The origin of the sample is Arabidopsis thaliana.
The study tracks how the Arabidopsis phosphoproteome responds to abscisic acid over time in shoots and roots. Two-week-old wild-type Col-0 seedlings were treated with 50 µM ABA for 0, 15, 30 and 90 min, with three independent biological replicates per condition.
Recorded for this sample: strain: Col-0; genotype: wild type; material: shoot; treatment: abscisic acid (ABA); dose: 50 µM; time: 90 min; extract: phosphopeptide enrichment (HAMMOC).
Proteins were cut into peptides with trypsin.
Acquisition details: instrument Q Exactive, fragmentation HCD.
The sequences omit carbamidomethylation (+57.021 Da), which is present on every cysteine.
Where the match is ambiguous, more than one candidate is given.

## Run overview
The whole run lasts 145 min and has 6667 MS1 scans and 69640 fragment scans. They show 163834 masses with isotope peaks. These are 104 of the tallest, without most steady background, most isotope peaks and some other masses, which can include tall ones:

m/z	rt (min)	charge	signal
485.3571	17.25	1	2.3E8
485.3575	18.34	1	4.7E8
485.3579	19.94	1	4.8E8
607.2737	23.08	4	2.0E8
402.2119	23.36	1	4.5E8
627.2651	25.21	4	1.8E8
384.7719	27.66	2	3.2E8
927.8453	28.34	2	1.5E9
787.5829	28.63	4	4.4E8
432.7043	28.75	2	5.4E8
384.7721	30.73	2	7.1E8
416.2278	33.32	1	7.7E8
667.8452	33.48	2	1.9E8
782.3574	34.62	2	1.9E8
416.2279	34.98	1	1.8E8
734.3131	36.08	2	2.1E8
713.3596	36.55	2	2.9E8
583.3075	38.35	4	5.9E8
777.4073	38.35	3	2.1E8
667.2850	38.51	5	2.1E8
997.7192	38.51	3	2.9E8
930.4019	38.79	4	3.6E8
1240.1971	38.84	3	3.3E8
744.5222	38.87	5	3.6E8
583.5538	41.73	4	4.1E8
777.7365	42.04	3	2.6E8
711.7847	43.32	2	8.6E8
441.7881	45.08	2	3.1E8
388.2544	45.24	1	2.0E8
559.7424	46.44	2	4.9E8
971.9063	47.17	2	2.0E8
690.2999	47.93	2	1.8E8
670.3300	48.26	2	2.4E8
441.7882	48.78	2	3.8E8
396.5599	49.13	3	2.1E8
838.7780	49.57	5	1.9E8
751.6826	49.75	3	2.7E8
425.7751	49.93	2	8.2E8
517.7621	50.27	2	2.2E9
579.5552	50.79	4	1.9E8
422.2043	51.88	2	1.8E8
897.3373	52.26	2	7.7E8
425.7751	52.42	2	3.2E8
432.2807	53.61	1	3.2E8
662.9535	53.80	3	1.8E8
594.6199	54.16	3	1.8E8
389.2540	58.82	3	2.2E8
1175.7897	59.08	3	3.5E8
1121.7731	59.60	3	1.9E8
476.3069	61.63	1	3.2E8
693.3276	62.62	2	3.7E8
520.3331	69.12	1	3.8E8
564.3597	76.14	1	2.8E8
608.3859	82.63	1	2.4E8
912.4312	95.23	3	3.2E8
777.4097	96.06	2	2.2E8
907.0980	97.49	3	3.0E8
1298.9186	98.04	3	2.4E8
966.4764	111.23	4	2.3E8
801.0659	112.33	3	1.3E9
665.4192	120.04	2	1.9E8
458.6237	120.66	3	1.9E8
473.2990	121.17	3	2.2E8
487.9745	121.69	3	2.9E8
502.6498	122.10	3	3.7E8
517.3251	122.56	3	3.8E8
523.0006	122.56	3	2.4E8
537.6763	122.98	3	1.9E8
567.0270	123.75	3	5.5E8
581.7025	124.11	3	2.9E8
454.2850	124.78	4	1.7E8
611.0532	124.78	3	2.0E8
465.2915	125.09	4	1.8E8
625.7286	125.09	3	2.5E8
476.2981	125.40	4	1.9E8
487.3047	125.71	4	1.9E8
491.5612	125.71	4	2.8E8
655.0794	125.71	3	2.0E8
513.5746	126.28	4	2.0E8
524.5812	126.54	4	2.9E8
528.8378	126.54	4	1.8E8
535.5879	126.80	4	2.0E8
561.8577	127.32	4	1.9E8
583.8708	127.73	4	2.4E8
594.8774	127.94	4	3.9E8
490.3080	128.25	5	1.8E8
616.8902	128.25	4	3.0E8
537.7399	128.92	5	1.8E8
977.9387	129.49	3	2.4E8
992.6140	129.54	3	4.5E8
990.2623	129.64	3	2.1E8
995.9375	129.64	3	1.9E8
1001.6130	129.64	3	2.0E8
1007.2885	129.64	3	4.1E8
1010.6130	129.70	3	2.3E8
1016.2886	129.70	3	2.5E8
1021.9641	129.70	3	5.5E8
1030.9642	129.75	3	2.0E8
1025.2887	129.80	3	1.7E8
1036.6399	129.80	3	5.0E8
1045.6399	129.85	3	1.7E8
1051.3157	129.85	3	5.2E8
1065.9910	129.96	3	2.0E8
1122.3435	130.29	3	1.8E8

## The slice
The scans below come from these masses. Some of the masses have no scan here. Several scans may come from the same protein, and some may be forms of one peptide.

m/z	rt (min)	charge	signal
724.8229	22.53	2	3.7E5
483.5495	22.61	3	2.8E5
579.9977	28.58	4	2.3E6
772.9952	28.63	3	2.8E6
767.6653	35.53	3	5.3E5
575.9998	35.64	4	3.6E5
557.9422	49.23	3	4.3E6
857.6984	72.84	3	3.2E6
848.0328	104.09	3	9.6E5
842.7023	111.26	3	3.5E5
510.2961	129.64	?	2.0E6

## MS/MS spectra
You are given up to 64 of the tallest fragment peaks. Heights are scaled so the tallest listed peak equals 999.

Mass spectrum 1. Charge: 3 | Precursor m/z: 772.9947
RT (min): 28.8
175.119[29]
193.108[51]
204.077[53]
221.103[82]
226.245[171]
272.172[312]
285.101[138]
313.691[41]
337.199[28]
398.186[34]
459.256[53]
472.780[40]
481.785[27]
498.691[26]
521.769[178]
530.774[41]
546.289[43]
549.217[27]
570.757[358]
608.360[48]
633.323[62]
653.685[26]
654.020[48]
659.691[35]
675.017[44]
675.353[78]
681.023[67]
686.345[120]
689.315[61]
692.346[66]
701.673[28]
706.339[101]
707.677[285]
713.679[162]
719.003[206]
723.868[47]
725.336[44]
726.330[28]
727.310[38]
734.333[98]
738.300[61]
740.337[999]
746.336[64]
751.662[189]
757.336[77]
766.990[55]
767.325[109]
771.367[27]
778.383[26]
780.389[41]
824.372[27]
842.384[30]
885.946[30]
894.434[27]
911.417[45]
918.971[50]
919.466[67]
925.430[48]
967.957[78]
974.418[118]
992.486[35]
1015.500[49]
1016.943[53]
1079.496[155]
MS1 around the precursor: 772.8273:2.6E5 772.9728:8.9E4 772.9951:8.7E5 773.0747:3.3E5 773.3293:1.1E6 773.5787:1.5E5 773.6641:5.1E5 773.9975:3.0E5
Candidates, best first:
1) HM[Oxidation]LSQQTPGT[Phospho]PRT[Phospho]PRT[Phospho]PR, probability 90%
Source protein: UDP-galactose transporter 1 (UDP-GALT1, Q9C521)
Assigned peaks:
y1: 175.12
y2: 272.17
y5: 706.34
y8++: 570.76
y11++: 738.30
y16++: 1016.94
y17+++: 727.31
b2: 285.10
b3: 398.19
b7: 842.38
y5-H3PO4: 608.36
y5-NH3: 689.32
y8-H3PO4++: 521.77
y15-H3PO4++: 911.42
y16-H3PO4++: 967.96
b2-CH4SO: 221.10
b7-CH4SO: 778.38
b7-H2O: 824.37
b10-H3PO4: 1079.50
b13-H3PO4++: 757.34
b16-H3PO4++: 974.42
p-H3PO4+++: 740.34
p-CH4SO+++: 751.66
p-H2O+++: 766.99
p-NH3+++: 767.33

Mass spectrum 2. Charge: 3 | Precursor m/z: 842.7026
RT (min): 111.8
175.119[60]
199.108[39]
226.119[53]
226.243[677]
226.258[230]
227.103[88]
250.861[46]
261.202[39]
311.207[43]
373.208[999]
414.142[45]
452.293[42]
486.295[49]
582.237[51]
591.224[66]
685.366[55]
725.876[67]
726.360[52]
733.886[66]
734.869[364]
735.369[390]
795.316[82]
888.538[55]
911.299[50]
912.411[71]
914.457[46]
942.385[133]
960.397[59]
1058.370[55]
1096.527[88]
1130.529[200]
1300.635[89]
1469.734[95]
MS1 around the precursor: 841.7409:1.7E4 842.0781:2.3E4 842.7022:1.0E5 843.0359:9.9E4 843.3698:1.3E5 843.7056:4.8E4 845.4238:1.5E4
Candidates, best first:
1) S[Phospho]SSFSMFGFPAGIDTNNEAIPEK, probability 35%
2) SSSFS[Phospho]MFGFPAGIDTNNEAIPEK, probability 20%
3) SS[Phospho]SFSMFGFPAGIDTNNEAIPEK, probability 15%
4) SSS[Phospho]FSMFGFPAGIDTNNEAIPEK, probability 15%
Source protein: ABC transporter B family member 21 (ABCB21, Q9M1Q9)
Assigned peaks, taking the likeliest candidate:
y3: 373.21
y4: 486.30
y8: 914.46
y10: 1130.53
y12: 1300.64
y14++: 734.87
b8: 911.30
b9: 1058.37
y14-NH3++: 726.36
b9-H3PO4: 960.40
int PE-CO: 199.11
int PAG: 226.12
int PE: 227.10
y14++ isotope: 735.37

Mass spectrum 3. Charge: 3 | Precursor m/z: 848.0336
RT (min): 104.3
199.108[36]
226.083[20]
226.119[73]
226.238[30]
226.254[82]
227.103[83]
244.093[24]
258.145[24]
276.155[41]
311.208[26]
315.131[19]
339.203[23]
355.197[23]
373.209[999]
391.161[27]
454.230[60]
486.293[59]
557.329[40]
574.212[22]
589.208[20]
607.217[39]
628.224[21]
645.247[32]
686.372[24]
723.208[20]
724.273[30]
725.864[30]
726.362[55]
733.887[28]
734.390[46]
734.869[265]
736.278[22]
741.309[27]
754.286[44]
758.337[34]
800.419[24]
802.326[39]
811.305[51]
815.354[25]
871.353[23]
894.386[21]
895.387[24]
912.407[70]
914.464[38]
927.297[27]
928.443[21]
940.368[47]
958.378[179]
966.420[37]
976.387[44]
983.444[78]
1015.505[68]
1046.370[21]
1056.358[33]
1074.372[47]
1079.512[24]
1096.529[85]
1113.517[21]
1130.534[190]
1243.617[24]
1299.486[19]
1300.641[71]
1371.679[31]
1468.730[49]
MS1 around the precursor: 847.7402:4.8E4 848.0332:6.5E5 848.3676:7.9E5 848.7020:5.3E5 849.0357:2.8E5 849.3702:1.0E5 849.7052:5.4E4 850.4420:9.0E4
Candidates, best first:
1) SSS[Phospho]FSM[Oxidation]FGFPAGIDTNNEAIPEK, probability 30%
2) S[Phospho]SSFSM[Oxidation]FGFPAGIDTNNEAIPEK, probability 25%
3) SS[Phospho]SFSM[Oxidation]FGFPAGIDTNNEAIPEK, probability 25%
4) SSSFS[Phospho]M[Oxidation]FGFPAGIDTNNEAIPEK, probability 20%
Source protein: ABC transporter B family member 21 (ABCB21, Q9M1Q9)
Assigned peaks, taking the likeliest candidate:
y2: 276.16
y3: 373.21
y4: 486.29
y5: 557.33
y6: 686.37
y7: 800.42
y8: 914.46
y9: 1015.51
y10: 1130.53
y11: 1243.62
y12: 1300.64
y13: 1371.68
y14: 1468.73
y14++: 734.87
b6: 723.21
b8: 927.30
b9: 1074.37
b12: 1299.49
y2-H2O: 258.15
y3-H2O: 355.20
y10-NH3: 1113.52
y14-H2O++: 725.86
y14-NH3++: 726.36
b3-H3PO4: 244.09
b4-H3PO4: 391.16
b9-H3PO4: 976.39
b9-H2O: 1056.36
a9: 1046.37
int PE-CO: 199.11
int PAG: 226.12
int PE: 227.10
int NEA: 315.13
int PAGI: 339.20
int PAGID: 454.23

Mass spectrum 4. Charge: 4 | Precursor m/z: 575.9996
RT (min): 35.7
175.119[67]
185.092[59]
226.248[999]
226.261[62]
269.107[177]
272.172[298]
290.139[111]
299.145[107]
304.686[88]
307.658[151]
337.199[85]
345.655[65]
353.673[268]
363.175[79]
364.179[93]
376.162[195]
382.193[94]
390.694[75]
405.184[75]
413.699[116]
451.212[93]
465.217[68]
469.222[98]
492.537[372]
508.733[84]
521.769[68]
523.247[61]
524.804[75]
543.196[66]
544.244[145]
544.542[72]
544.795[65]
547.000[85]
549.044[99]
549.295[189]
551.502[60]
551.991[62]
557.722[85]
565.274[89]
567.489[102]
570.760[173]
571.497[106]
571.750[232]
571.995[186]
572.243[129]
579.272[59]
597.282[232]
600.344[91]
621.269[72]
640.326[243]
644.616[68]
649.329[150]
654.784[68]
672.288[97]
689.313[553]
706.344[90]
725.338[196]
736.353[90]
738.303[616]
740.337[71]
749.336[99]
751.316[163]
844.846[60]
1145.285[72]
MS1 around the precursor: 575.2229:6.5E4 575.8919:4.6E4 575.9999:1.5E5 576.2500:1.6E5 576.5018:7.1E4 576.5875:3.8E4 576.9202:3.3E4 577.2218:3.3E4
Against scan 1, this peptide measures about 15.99 Da lighter. The peaks in common include that scan's y1, y2, y5, y8++ and y11++. Moved by the same mass: scan 1's b2 to 269.11, b3 to 382.19.
Candidates, best first:
1) HMLSQQTPGT[Phospho]PRT[Phospho]PRT[Phospho]PR, probability 98%
Source protein: UDP-galactose transporter 1 (UDP-GALT1, Q9C521)
Assigned peaks:
y1: 175.12
y2: 272.17
y5: 706.34
y5++: 353.67
y8++: 570.76
y11++: 738.30
y11+++: 492.54
b2: 269.11
b3: 382.19
b4: 469.22
b5: 597.28
b5++: 299.15
b6: 725.34
b6++: 363.18
b7++: 413.70
y5-NH3: 689.31
y5-H3PO4++: 304.69
y8-H3PO4++: 521.77
b3-H2O: 364.18
b4-H2O: 451.21
b5-H2O: 579.27
b5-H2O++: 290.14
b7-NH3++: 405.18
b10-H2O++: 572.24
b13-H3PO4++: 749.34
p-H3PO4++++: 551.50
p-H2O++++: 571.50
p-NH3++++: 571.75

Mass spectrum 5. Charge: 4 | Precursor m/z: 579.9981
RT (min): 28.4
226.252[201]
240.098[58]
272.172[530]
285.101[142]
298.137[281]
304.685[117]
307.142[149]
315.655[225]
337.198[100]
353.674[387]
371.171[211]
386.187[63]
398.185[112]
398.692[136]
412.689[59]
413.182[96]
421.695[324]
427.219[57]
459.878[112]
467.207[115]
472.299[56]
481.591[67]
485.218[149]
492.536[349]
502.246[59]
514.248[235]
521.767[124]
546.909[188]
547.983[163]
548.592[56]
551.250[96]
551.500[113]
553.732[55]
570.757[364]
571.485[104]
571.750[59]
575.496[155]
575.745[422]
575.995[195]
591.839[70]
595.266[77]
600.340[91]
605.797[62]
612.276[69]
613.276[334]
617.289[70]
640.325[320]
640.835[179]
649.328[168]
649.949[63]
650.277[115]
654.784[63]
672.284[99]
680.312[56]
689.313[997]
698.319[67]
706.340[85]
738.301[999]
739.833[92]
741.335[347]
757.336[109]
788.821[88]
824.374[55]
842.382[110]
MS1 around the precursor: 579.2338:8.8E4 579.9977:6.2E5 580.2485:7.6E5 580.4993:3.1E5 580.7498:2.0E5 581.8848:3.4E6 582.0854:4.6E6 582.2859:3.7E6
The same neutral mass as scan 1, at another charge and at about the same time. Recurring here: that scan's b2, b3, b7, y2, y5, y8++ and y11++.
Candidates, best first:
1) HM[Oxidation]LSQQTPGT[Phospho]PRT[Phospho]PRT[Phospho]PR, probability 99%
Source protein: UDP-galactose transporter 1 (UDP-GALT1, Q9C521)
Assigned peaks:
y2: 272.17
y5: 706.34
y5++: 353.67
y8++: 570.76
y11++: 738.30
y11+++: 492.54
y12++: 788.82
b2: 285.10
b3: 398.19
b4: 485.22
b5: 613.28
b5++: 307.14
b6: 741.34
b6++: 371.17
b7: 842.38
b7++: 421.70
y5-NH3: 689.31
y5-H3PO4++: 304.69
y8-H3PO4++: 521.77
y9-H3PO4++: 612.28
y12-H3PO4++: 739.83
b4-H2O: 467.21
b5-H2O: 595.27
b5-H2O++: 298.14
b7-H2O: 824.37
b7-H2O++: 412.69
b7-NH3++: 413.18
b13-H3PO4++: 757.34
p-H2O++++: 575.50
p-NH3++++: 575.75
p-NH3++++ isotope: 576.00

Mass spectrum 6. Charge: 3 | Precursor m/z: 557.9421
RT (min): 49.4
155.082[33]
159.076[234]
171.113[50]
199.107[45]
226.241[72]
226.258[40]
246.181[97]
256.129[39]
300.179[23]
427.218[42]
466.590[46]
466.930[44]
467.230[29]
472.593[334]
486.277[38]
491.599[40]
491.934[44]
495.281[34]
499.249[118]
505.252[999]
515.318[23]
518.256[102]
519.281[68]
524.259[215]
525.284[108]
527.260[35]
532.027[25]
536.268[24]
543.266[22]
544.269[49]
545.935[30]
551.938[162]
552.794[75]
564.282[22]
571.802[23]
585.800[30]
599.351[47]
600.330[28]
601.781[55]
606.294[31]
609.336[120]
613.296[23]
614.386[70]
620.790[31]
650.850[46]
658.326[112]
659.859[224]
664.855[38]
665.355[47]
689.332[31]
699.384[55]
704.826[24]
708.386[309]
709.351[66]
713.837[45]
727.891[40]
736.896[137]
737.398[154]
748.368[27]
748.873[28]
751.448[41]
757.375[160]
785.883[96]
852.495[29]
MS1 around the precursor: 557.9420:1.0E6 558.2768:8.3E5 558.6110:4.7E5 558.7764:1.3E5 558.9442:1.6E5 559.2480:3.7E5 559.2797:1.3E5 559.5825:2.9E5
Candidates, best first:
1) TGPTLDHTHVS[Phospho]TVVK, probability 80%
2) TGPTLDHTHVST[Phospho]VVK, probability 20%
Source protein: Receptor-like protein kinase FERONIA (FER, Q9SCZ4)
Assigned peaks, taking the likeliest candidate:
y2: 246.18
y5: 613.30
y9++: 544.27
y10++: 601.78
y11++: 658.33
y13++: 757.38
y13+++: 505.25
y14++: 785.88
y14+++: 524.26
b2: 159.08
b3: 256.13
y5-H3PO4: 515.32
y6-H3PO4: 614.39
y7-H3PO4: 751.45
y8-H3PO4: 852.50
y8-NH3++: 467.23
y9-H3PO4++: 495.28
y10-H3PO4++: 552.79
y11-H3PO4++: 609.34
y12-H3PO4++: 659.86
y13-H3PO4++: 708.39
y13-H2O++: 748.37
y14-H3PO4++: 736.90
p-H3PO4+++: 525.28
p-H2O+++: 551.94
int GP: 155.08
int PT-CO: 171.11
int PT: 199.11
int PTLD: 427.22
y14-H3PO4++ isotope: 737.40
y13-H2O++ isotope: 748.87

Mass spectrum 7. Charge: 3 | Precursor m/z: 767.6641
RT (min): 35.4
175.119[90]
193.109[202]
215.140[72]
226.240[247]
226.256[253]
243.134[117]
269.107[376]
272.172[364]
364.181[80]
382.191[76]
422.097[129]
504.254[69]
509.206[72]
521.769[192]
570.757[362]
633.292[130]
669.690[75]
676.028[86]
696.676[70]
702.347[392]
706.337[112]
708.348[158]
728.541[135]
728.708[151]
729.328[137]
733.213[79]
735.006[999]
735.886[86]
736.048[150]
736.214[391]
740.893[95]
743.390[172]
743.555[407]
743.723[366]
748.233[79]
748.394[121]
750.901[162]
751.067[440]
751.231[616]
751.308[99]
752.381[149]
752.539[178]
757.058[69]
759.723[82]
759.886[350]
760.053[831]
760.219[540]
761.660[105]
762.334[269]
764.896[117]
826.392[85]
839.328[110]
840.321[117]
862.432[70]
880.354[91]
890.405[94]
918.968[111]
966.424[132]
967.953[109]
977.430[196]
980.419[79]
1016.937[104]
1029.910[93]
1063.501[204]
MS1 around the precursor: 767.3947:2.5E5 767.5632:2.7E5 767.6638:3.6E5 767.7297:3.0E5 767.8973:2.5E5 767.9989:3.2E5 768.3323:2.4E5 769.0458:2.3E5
Same neutral mass as scan 4, at another charge and at about the same time. Shared peaks include that scan's b2, b3, y1, y2, y5 and y8++.
Candidates, best first:
1) HMLSQQTPGT[Phospho]PRT[Phospho]PRT[Phospho]PR, probability 85%
2) other, probability 15%
Source protein: UDP-galactose transporter 1 (UDP-GALT1, Q9C521)
Assigned peaks:
y1: 175.12
y2: 272.17
y5: 706.34
y8++: 570.76
y16++: 1016.94
b2: 269.11
b3: 382.19
b7: 826.39
y8-H3PO4++: 521.77
y16-H3PO4++: 967.95
b3-H2O: 364.18
b10-H3PO4: 1063.50
b16-H3PO4++: 966.42
p-H3PO4+++: 735.01
p-H2O+++: 761.66

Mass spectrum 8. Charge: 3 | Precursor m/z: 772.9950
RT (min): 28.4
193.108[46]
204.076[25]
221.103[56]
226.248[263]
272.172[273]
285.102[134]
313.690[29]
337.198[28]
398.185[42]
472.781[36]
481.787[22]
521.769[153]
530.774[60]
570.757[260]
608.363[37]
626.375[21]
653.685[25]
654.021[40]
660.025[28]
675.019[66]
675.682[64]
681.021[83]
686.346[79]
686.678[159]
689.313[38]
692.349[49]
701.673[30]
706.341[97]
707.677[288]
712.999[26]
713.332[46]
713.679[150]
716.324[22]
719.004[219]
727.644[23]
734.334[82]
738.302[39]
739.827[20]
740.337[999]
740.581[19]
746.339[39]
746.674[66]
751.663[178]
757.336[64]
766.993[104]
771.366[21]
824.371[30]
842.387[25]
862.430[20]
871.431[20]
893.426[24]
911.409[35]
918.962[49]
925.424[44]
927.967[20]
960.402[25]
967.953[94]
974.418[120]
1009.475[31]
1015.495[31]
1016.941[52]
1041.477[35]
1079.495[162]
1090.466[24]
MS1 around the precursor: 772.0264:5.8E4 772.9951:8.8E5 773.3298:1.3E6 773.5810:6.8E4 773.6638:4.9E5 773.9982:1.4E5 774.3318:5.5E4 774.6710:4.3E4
Same neutral mass as scan 5, in a different charge state and at about the same time. Recurring here: scan 5's b2, b3, b7, y2, y5, y8++ and y11++.
Candidates, best first:
1) HM[Oxidation]LSQQTPGT[Phospho]PRT[Phospho]PRT[Phospho]PR, probability 85%
2) other, probability 15%
Source protein: UDP-galactose transporter 1 (UDP-GALT1, Q9C521)
Assigned peaks:
y2: 272.17
y5: 706.34
y8++: 570.76
y11++: 738.30
y15++: 960.40
y16++: 1016.94
y17++: 1090.47
b2: 285.10
b3: 398.19
b7: 842.39
y5-H3PO4: 608.36
y5-NH3: 689.31
y8-H3PO4++: 521.77
y15-H3PO4++: 911.41
y16-H3PO4++: 967.95
y17-H3PO4++: 1041.48
b2-CH4SO: 221.10
b7-H2O: 824.37
b10-H3PO4: 1079.50
b13-H3PO4++: 757.34
b16-H3PO4++: 974.42
p-H3PO4+++: 740.34
p-CH4SO+++: 751.66
p-H2O+++: 766.99

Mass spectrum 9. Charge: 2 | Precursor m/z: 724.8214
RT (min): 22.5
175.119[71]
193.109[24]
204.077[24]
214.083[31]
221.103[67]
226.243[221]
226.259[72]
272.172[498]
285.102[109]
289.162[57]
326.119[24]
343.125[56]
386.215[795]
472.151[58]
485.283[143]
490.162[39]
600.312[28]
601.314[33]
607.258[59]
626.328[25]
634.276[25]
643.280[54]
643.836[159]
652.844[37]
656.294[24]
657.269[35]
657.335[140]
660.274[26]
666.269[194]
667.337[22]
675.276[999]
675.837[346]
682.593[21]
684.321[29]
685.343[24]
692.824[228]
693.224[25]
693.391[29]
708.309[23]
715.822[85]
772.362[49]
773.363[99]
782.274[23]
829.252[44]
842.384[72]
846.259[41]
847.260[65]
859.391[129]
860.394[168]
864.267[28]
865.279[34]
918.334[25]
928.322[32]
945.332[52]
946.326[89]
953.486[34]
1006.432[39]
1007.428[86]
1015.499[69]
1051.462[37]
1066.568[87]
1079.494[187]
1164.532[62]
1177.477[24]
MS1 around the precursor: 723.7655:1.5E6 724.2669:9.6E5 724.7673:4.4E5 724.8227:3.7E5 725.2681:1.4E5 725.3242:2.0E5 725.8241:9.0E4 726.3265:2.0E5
Compared with scan 1, the neutral mass is about 868.33 Da lighter. Recurring here: scan 1's b2, b7, y1 and y2.
Candidates, best first:
1) HM[Oxidation]LSQQTPGT[Phospho]PR, probability 99%
Source protein: UDP-galactose transporter 1 (UDP-GALT1, Q9C521)
Assigned peaks:
y1: 175.12
y2: 272.17
y5: 607.26
y6: 708.31
y9: 1051.46
y10: 1164.53
y11++: 656.29
b2: 285.10
b7: 842.38
b10: 1177.48
y9-H3PO4: 953.49
y10-H3PO4: 1066.57
b2-CH4SO: 221.10
b10-H3PO4: 1079.49
p-H3PO4++: 675.84
p-CH4SO++: 692.82
p-H2O++: 715.82

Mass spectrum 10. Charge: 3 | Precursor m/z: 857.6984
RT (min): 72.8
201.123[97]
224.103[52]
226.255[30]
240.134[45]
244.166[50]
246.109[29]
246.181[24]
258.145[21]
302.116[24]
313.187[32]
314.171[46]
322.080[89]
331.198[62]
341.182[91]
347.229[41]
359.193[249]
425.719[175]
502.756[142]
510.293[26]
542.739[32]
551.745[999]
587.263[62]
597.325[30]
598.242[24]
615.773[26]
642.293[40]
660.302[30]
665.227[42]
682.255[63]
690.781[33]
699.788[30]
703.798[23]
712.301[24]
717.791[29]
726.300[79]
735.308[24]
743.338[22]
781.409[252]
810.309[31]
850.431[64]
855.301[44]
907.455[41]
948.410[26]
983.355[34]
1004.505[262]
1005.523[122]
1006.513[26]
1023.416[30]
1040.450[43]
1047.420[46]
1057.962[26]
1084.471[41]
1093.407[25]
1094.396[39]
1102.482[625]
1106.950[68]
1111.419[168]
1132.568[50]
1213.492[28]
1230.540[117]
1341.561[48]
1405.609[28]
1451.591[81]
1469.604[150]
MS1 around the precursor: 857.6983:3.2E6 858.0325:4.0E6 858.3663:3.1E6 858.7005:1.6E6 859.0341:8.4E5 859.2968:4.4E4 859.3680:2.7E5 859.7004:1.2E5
Candidates, best first: no peptide assigned

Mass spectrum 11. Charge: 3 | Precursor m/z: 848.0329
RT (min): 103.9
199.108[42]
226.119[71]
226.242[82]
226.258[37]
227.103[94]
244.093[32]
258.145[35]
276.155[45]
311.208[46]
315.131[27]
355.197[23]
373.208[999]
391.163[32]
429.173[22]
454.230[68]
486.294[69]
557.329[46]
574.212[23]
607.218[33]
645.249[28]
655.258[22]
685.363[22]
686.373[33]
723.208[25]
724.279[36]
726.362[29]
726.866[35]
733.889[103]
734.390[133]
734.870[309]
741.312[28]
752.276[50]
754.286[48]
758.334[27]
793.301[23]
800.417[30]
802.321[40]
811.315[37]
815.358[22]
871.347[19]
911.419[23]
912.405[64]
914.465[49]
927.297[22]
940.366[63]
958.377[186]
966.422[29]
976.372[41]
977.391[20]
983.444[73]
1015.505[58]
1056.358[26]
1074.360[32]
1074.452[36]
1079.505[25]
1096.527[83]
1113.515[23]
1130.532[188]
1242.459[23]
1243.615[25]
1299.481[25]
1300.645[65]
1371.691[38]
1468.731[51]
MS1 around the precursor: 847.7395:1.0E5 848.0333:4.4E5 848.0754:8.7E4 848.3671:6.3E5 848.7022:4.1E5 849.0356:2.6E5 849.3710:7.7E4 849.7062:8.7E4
Candidates, best first:
1) SSS[Phospho]FSM[Oxidation]FGFPAGIDTNNEAIPEK, probability 25%
2) SS[Phospho]SFSM[Oxidation]FGFPAGIDTNNEAIPEK, probability 25%
3) S[Phospho]SSFSM[Oxidation]FGFPAGIDTNNEAIPEK, probability 25%
4) SSSFS[Phospho]M[Oxidation]FGFPAGIDTNNEAIPEK, probability 25%
Source protein: ABC transporter B family member 21 (ABCB21, Q9M1Q9)
Assigned peaks, taking the likeliest candidate:
y2: 276.16
y3: 373.21
y4: 486.29
y5: 557.33
y6: 686.37
y7: 800.42
y8: 914.47
y9: 1015.51
y10: 1130.53
y11: 1243.62
y12: 1300.65
y13: 1371.69
y14: 1468.73
y14++: 734.87
b6: 723.21
b8: 927.30
b9: 1074.36
b11: 1242.46
b12: 1299.48
y2-H2O: 258.15
y3-H2O: 355.20
y10-NH3: 1113.52
y14-NH3++: 726.36
b3-H3PO4: 244.09
b4-H3PO4: 391.16
b9-H2O: 1056.36
int PE-CO: 199.11
int PAG: 226.12
int PE: 227.10
int NEA: 315.13
int NNEA: 429.17
int PAGID: 454.23
y14-NH3++ isotope: 726.87

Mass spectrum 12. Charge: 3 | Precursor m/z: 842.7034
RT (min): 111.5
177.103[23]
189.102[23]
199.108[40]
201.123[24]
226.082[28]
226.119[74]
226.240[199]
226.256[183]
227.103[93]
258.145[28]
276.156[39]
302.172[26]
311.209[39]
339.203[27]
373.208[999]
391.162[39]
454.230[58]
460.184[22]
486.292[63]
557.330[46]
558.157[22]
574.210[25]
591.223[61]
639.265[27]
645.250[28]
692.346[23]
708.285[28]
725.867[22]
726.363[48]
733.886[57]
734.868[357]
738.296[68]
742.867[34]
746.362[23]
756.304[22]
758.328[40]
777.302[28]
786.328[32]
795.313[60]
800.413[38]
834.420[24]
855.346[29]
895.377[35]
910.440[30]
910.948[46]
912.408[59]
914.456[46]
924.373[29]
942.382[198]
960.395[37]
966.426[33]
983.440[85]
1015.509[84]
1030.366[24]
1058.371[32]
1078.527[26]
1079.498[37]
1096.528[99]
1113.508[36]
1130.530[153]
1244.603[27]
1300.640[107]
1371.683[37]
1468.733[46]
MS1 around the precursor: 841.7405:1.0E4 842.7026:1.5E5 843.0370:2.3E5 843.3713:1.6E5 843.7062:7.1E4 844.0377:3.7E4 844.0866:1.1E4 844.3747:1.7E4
Candidates, best first:
1) S[Phospho]SSFSMFGFPAGIDTNNEAIPEK, probability 40%
2) SSS[Phospho]FSMFGFPAGIDTNNEAIPEK, probability 25%
3) SS[Phospho]SFSMFGFPAGIDTNNEAIPEK, probability 20%
4) SSSFS[Phospho]MFGFPAGIDTNNEAIPEK, probability 15%
Source protein: ABC transporter B family member 21 (ABCB21, Q9M1Q9)
Assigned peaks, taking the likeliest candidate:
y2: 276.16
y3: 373.21
y4: 486.29
y5: 557.33
y7: 800.41
y8: 914.46
y9: 1015.51
y10: 1130.53
y12: 1300.64
y13: 1371.68
y14: 1468.73
y14++: 734.87
y17++: 910.44
b9: 1058.37
y2-H2O: 258.15
y10-NH3: 1113.51
y14-H2O++: 725.87
y14-NH3++: 726.36
b4-H3PO4: 391.16
b5-H2O: 558.16
b7-H3PO4: 756.30
b9-H3PO4: 960.40
int PE-CO: 199.11
int PAG: 226.12
int PE: 227.10
int PAGI: 339.20
int PAGID: 454.23
y17++ isotope: 910.95

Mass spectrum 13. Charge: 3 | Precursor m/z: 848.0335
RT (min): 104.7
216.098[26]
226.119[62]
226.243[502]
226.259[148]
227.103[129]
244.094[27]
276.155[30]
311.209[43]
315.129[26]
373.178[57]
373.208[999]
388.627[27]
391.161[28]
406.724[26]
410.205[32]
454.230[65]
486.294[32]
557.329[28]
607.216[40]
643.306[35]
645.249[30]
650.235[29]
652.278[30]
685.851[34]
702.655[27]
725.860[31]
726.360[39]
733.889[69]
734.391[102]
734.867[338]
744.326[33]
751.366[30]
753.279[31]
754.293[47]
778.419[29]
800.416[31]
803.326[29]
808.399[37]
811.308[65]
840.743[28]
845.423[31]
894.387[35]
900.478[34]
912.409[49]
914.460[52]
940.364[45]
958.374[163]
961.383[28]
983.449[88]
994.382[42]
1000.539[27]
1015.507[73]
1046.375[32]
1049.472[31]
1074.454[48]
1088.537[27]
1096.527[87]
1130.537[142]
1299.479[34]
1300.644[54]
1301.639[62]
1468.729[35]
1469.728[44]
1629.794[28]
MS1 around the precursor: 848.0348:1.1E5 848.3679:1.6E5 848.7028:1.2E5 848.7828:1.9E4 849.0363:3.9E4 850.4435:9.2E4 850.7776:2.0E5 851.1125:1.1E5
Candidates, best first:
1) S[Phospho]SSFSM[Oxidation]FGFPAGIDTNNEAIPEK, probability 40%
2) SSSFS[Phospho]M[Oxidation]FGFPAGIDTNNEAIPEK, probability 25%
3) SSS[Phospho]FSM[Oxidation]FGFPAGIDTNNEAIPEK, probability 15%
4) SS[Phospho]SFSM[Oxidation]FGFPAGIDTNNEAIPEK, probability 15%
Source protein: ABC transporter B family member 21 (ABCB21, Q9M1Q9)
Assigned peaks, taking the likeliest candidate:
y2: 276.16
y3: 373.21
y4: 486.29
y5: 557.33
y7: 800.42
y8: 914.46
y9: 1015.51
y10: 1130.54
y12: 1300.64
y14: 1468.73
y14++: 734.87
y15++: 808.40
b12: 1299.48
y14-H2O++: 725.86
y14-NH3++: 726.36
b3-H3PO4: 244.09
b4-H3PO4: 391.16
int TN: 216.10
int PAG: 226.12
int PE: 227.10
int NEA: 315.13
int PAGID: 454.23
y12 isotope: 1301.64
y14 isotope: 1469.73

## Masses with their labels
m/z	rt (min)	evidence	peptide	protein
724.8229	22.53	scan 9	HM[Oxidation]LSQQTPGT[Phospho]PR	UDP-GALT1
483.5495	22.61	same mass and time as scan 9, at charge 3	HM[Oxidation]LSQQTPGT[Phospho]PR	UDP-GALT1
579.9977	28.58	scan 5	HM[Oxidation]LSQQTPGT[Phospho]PRT[Phospho]PRT[Phospho]PR	UDP-GALT1
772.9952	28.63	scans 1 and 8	HM[Oxidation]LSQQTPGT[Phospho]PRT[Phospho]PRT[Phospho]PR	UDP-GALT1
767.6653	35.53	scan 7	HMLSQQTPGT[Phospho]PRT[Phospho]PRT[Phospho]PR	UDP-GALT1
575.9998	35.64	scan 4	HMLSQQTPGT[Phospho]PRT[Phospho]PRT[Phospho]PR	UDP-GALT1
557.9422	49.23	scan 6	TGPTLDHTHVS[Phospho]TVVK (site uncertain)	FER
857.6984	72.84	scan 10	unknown	-
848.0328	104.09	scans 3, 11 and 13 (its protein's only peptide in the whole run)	S[Phospho]SSFSM[Oxidation]FGFPAGIDTNNEAIPEK (site uncertain)	ABCB21 (rests on one peptide)
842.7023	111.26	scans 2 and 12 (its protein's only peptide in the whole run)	S[Phospho]SSFSMFGFPAGIDTNNEAIPEK (site uncertain)	ABCB21 (rests on one peptide)
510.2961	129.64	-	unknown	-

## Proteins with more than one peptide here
- Scans 1, 4, 5, 7, 8 and 9: 2 peptides of UDP-galactose transporter 1 (UDP-GALT1, Q9C521). These scans cover residues 301-318 of its 336 residues.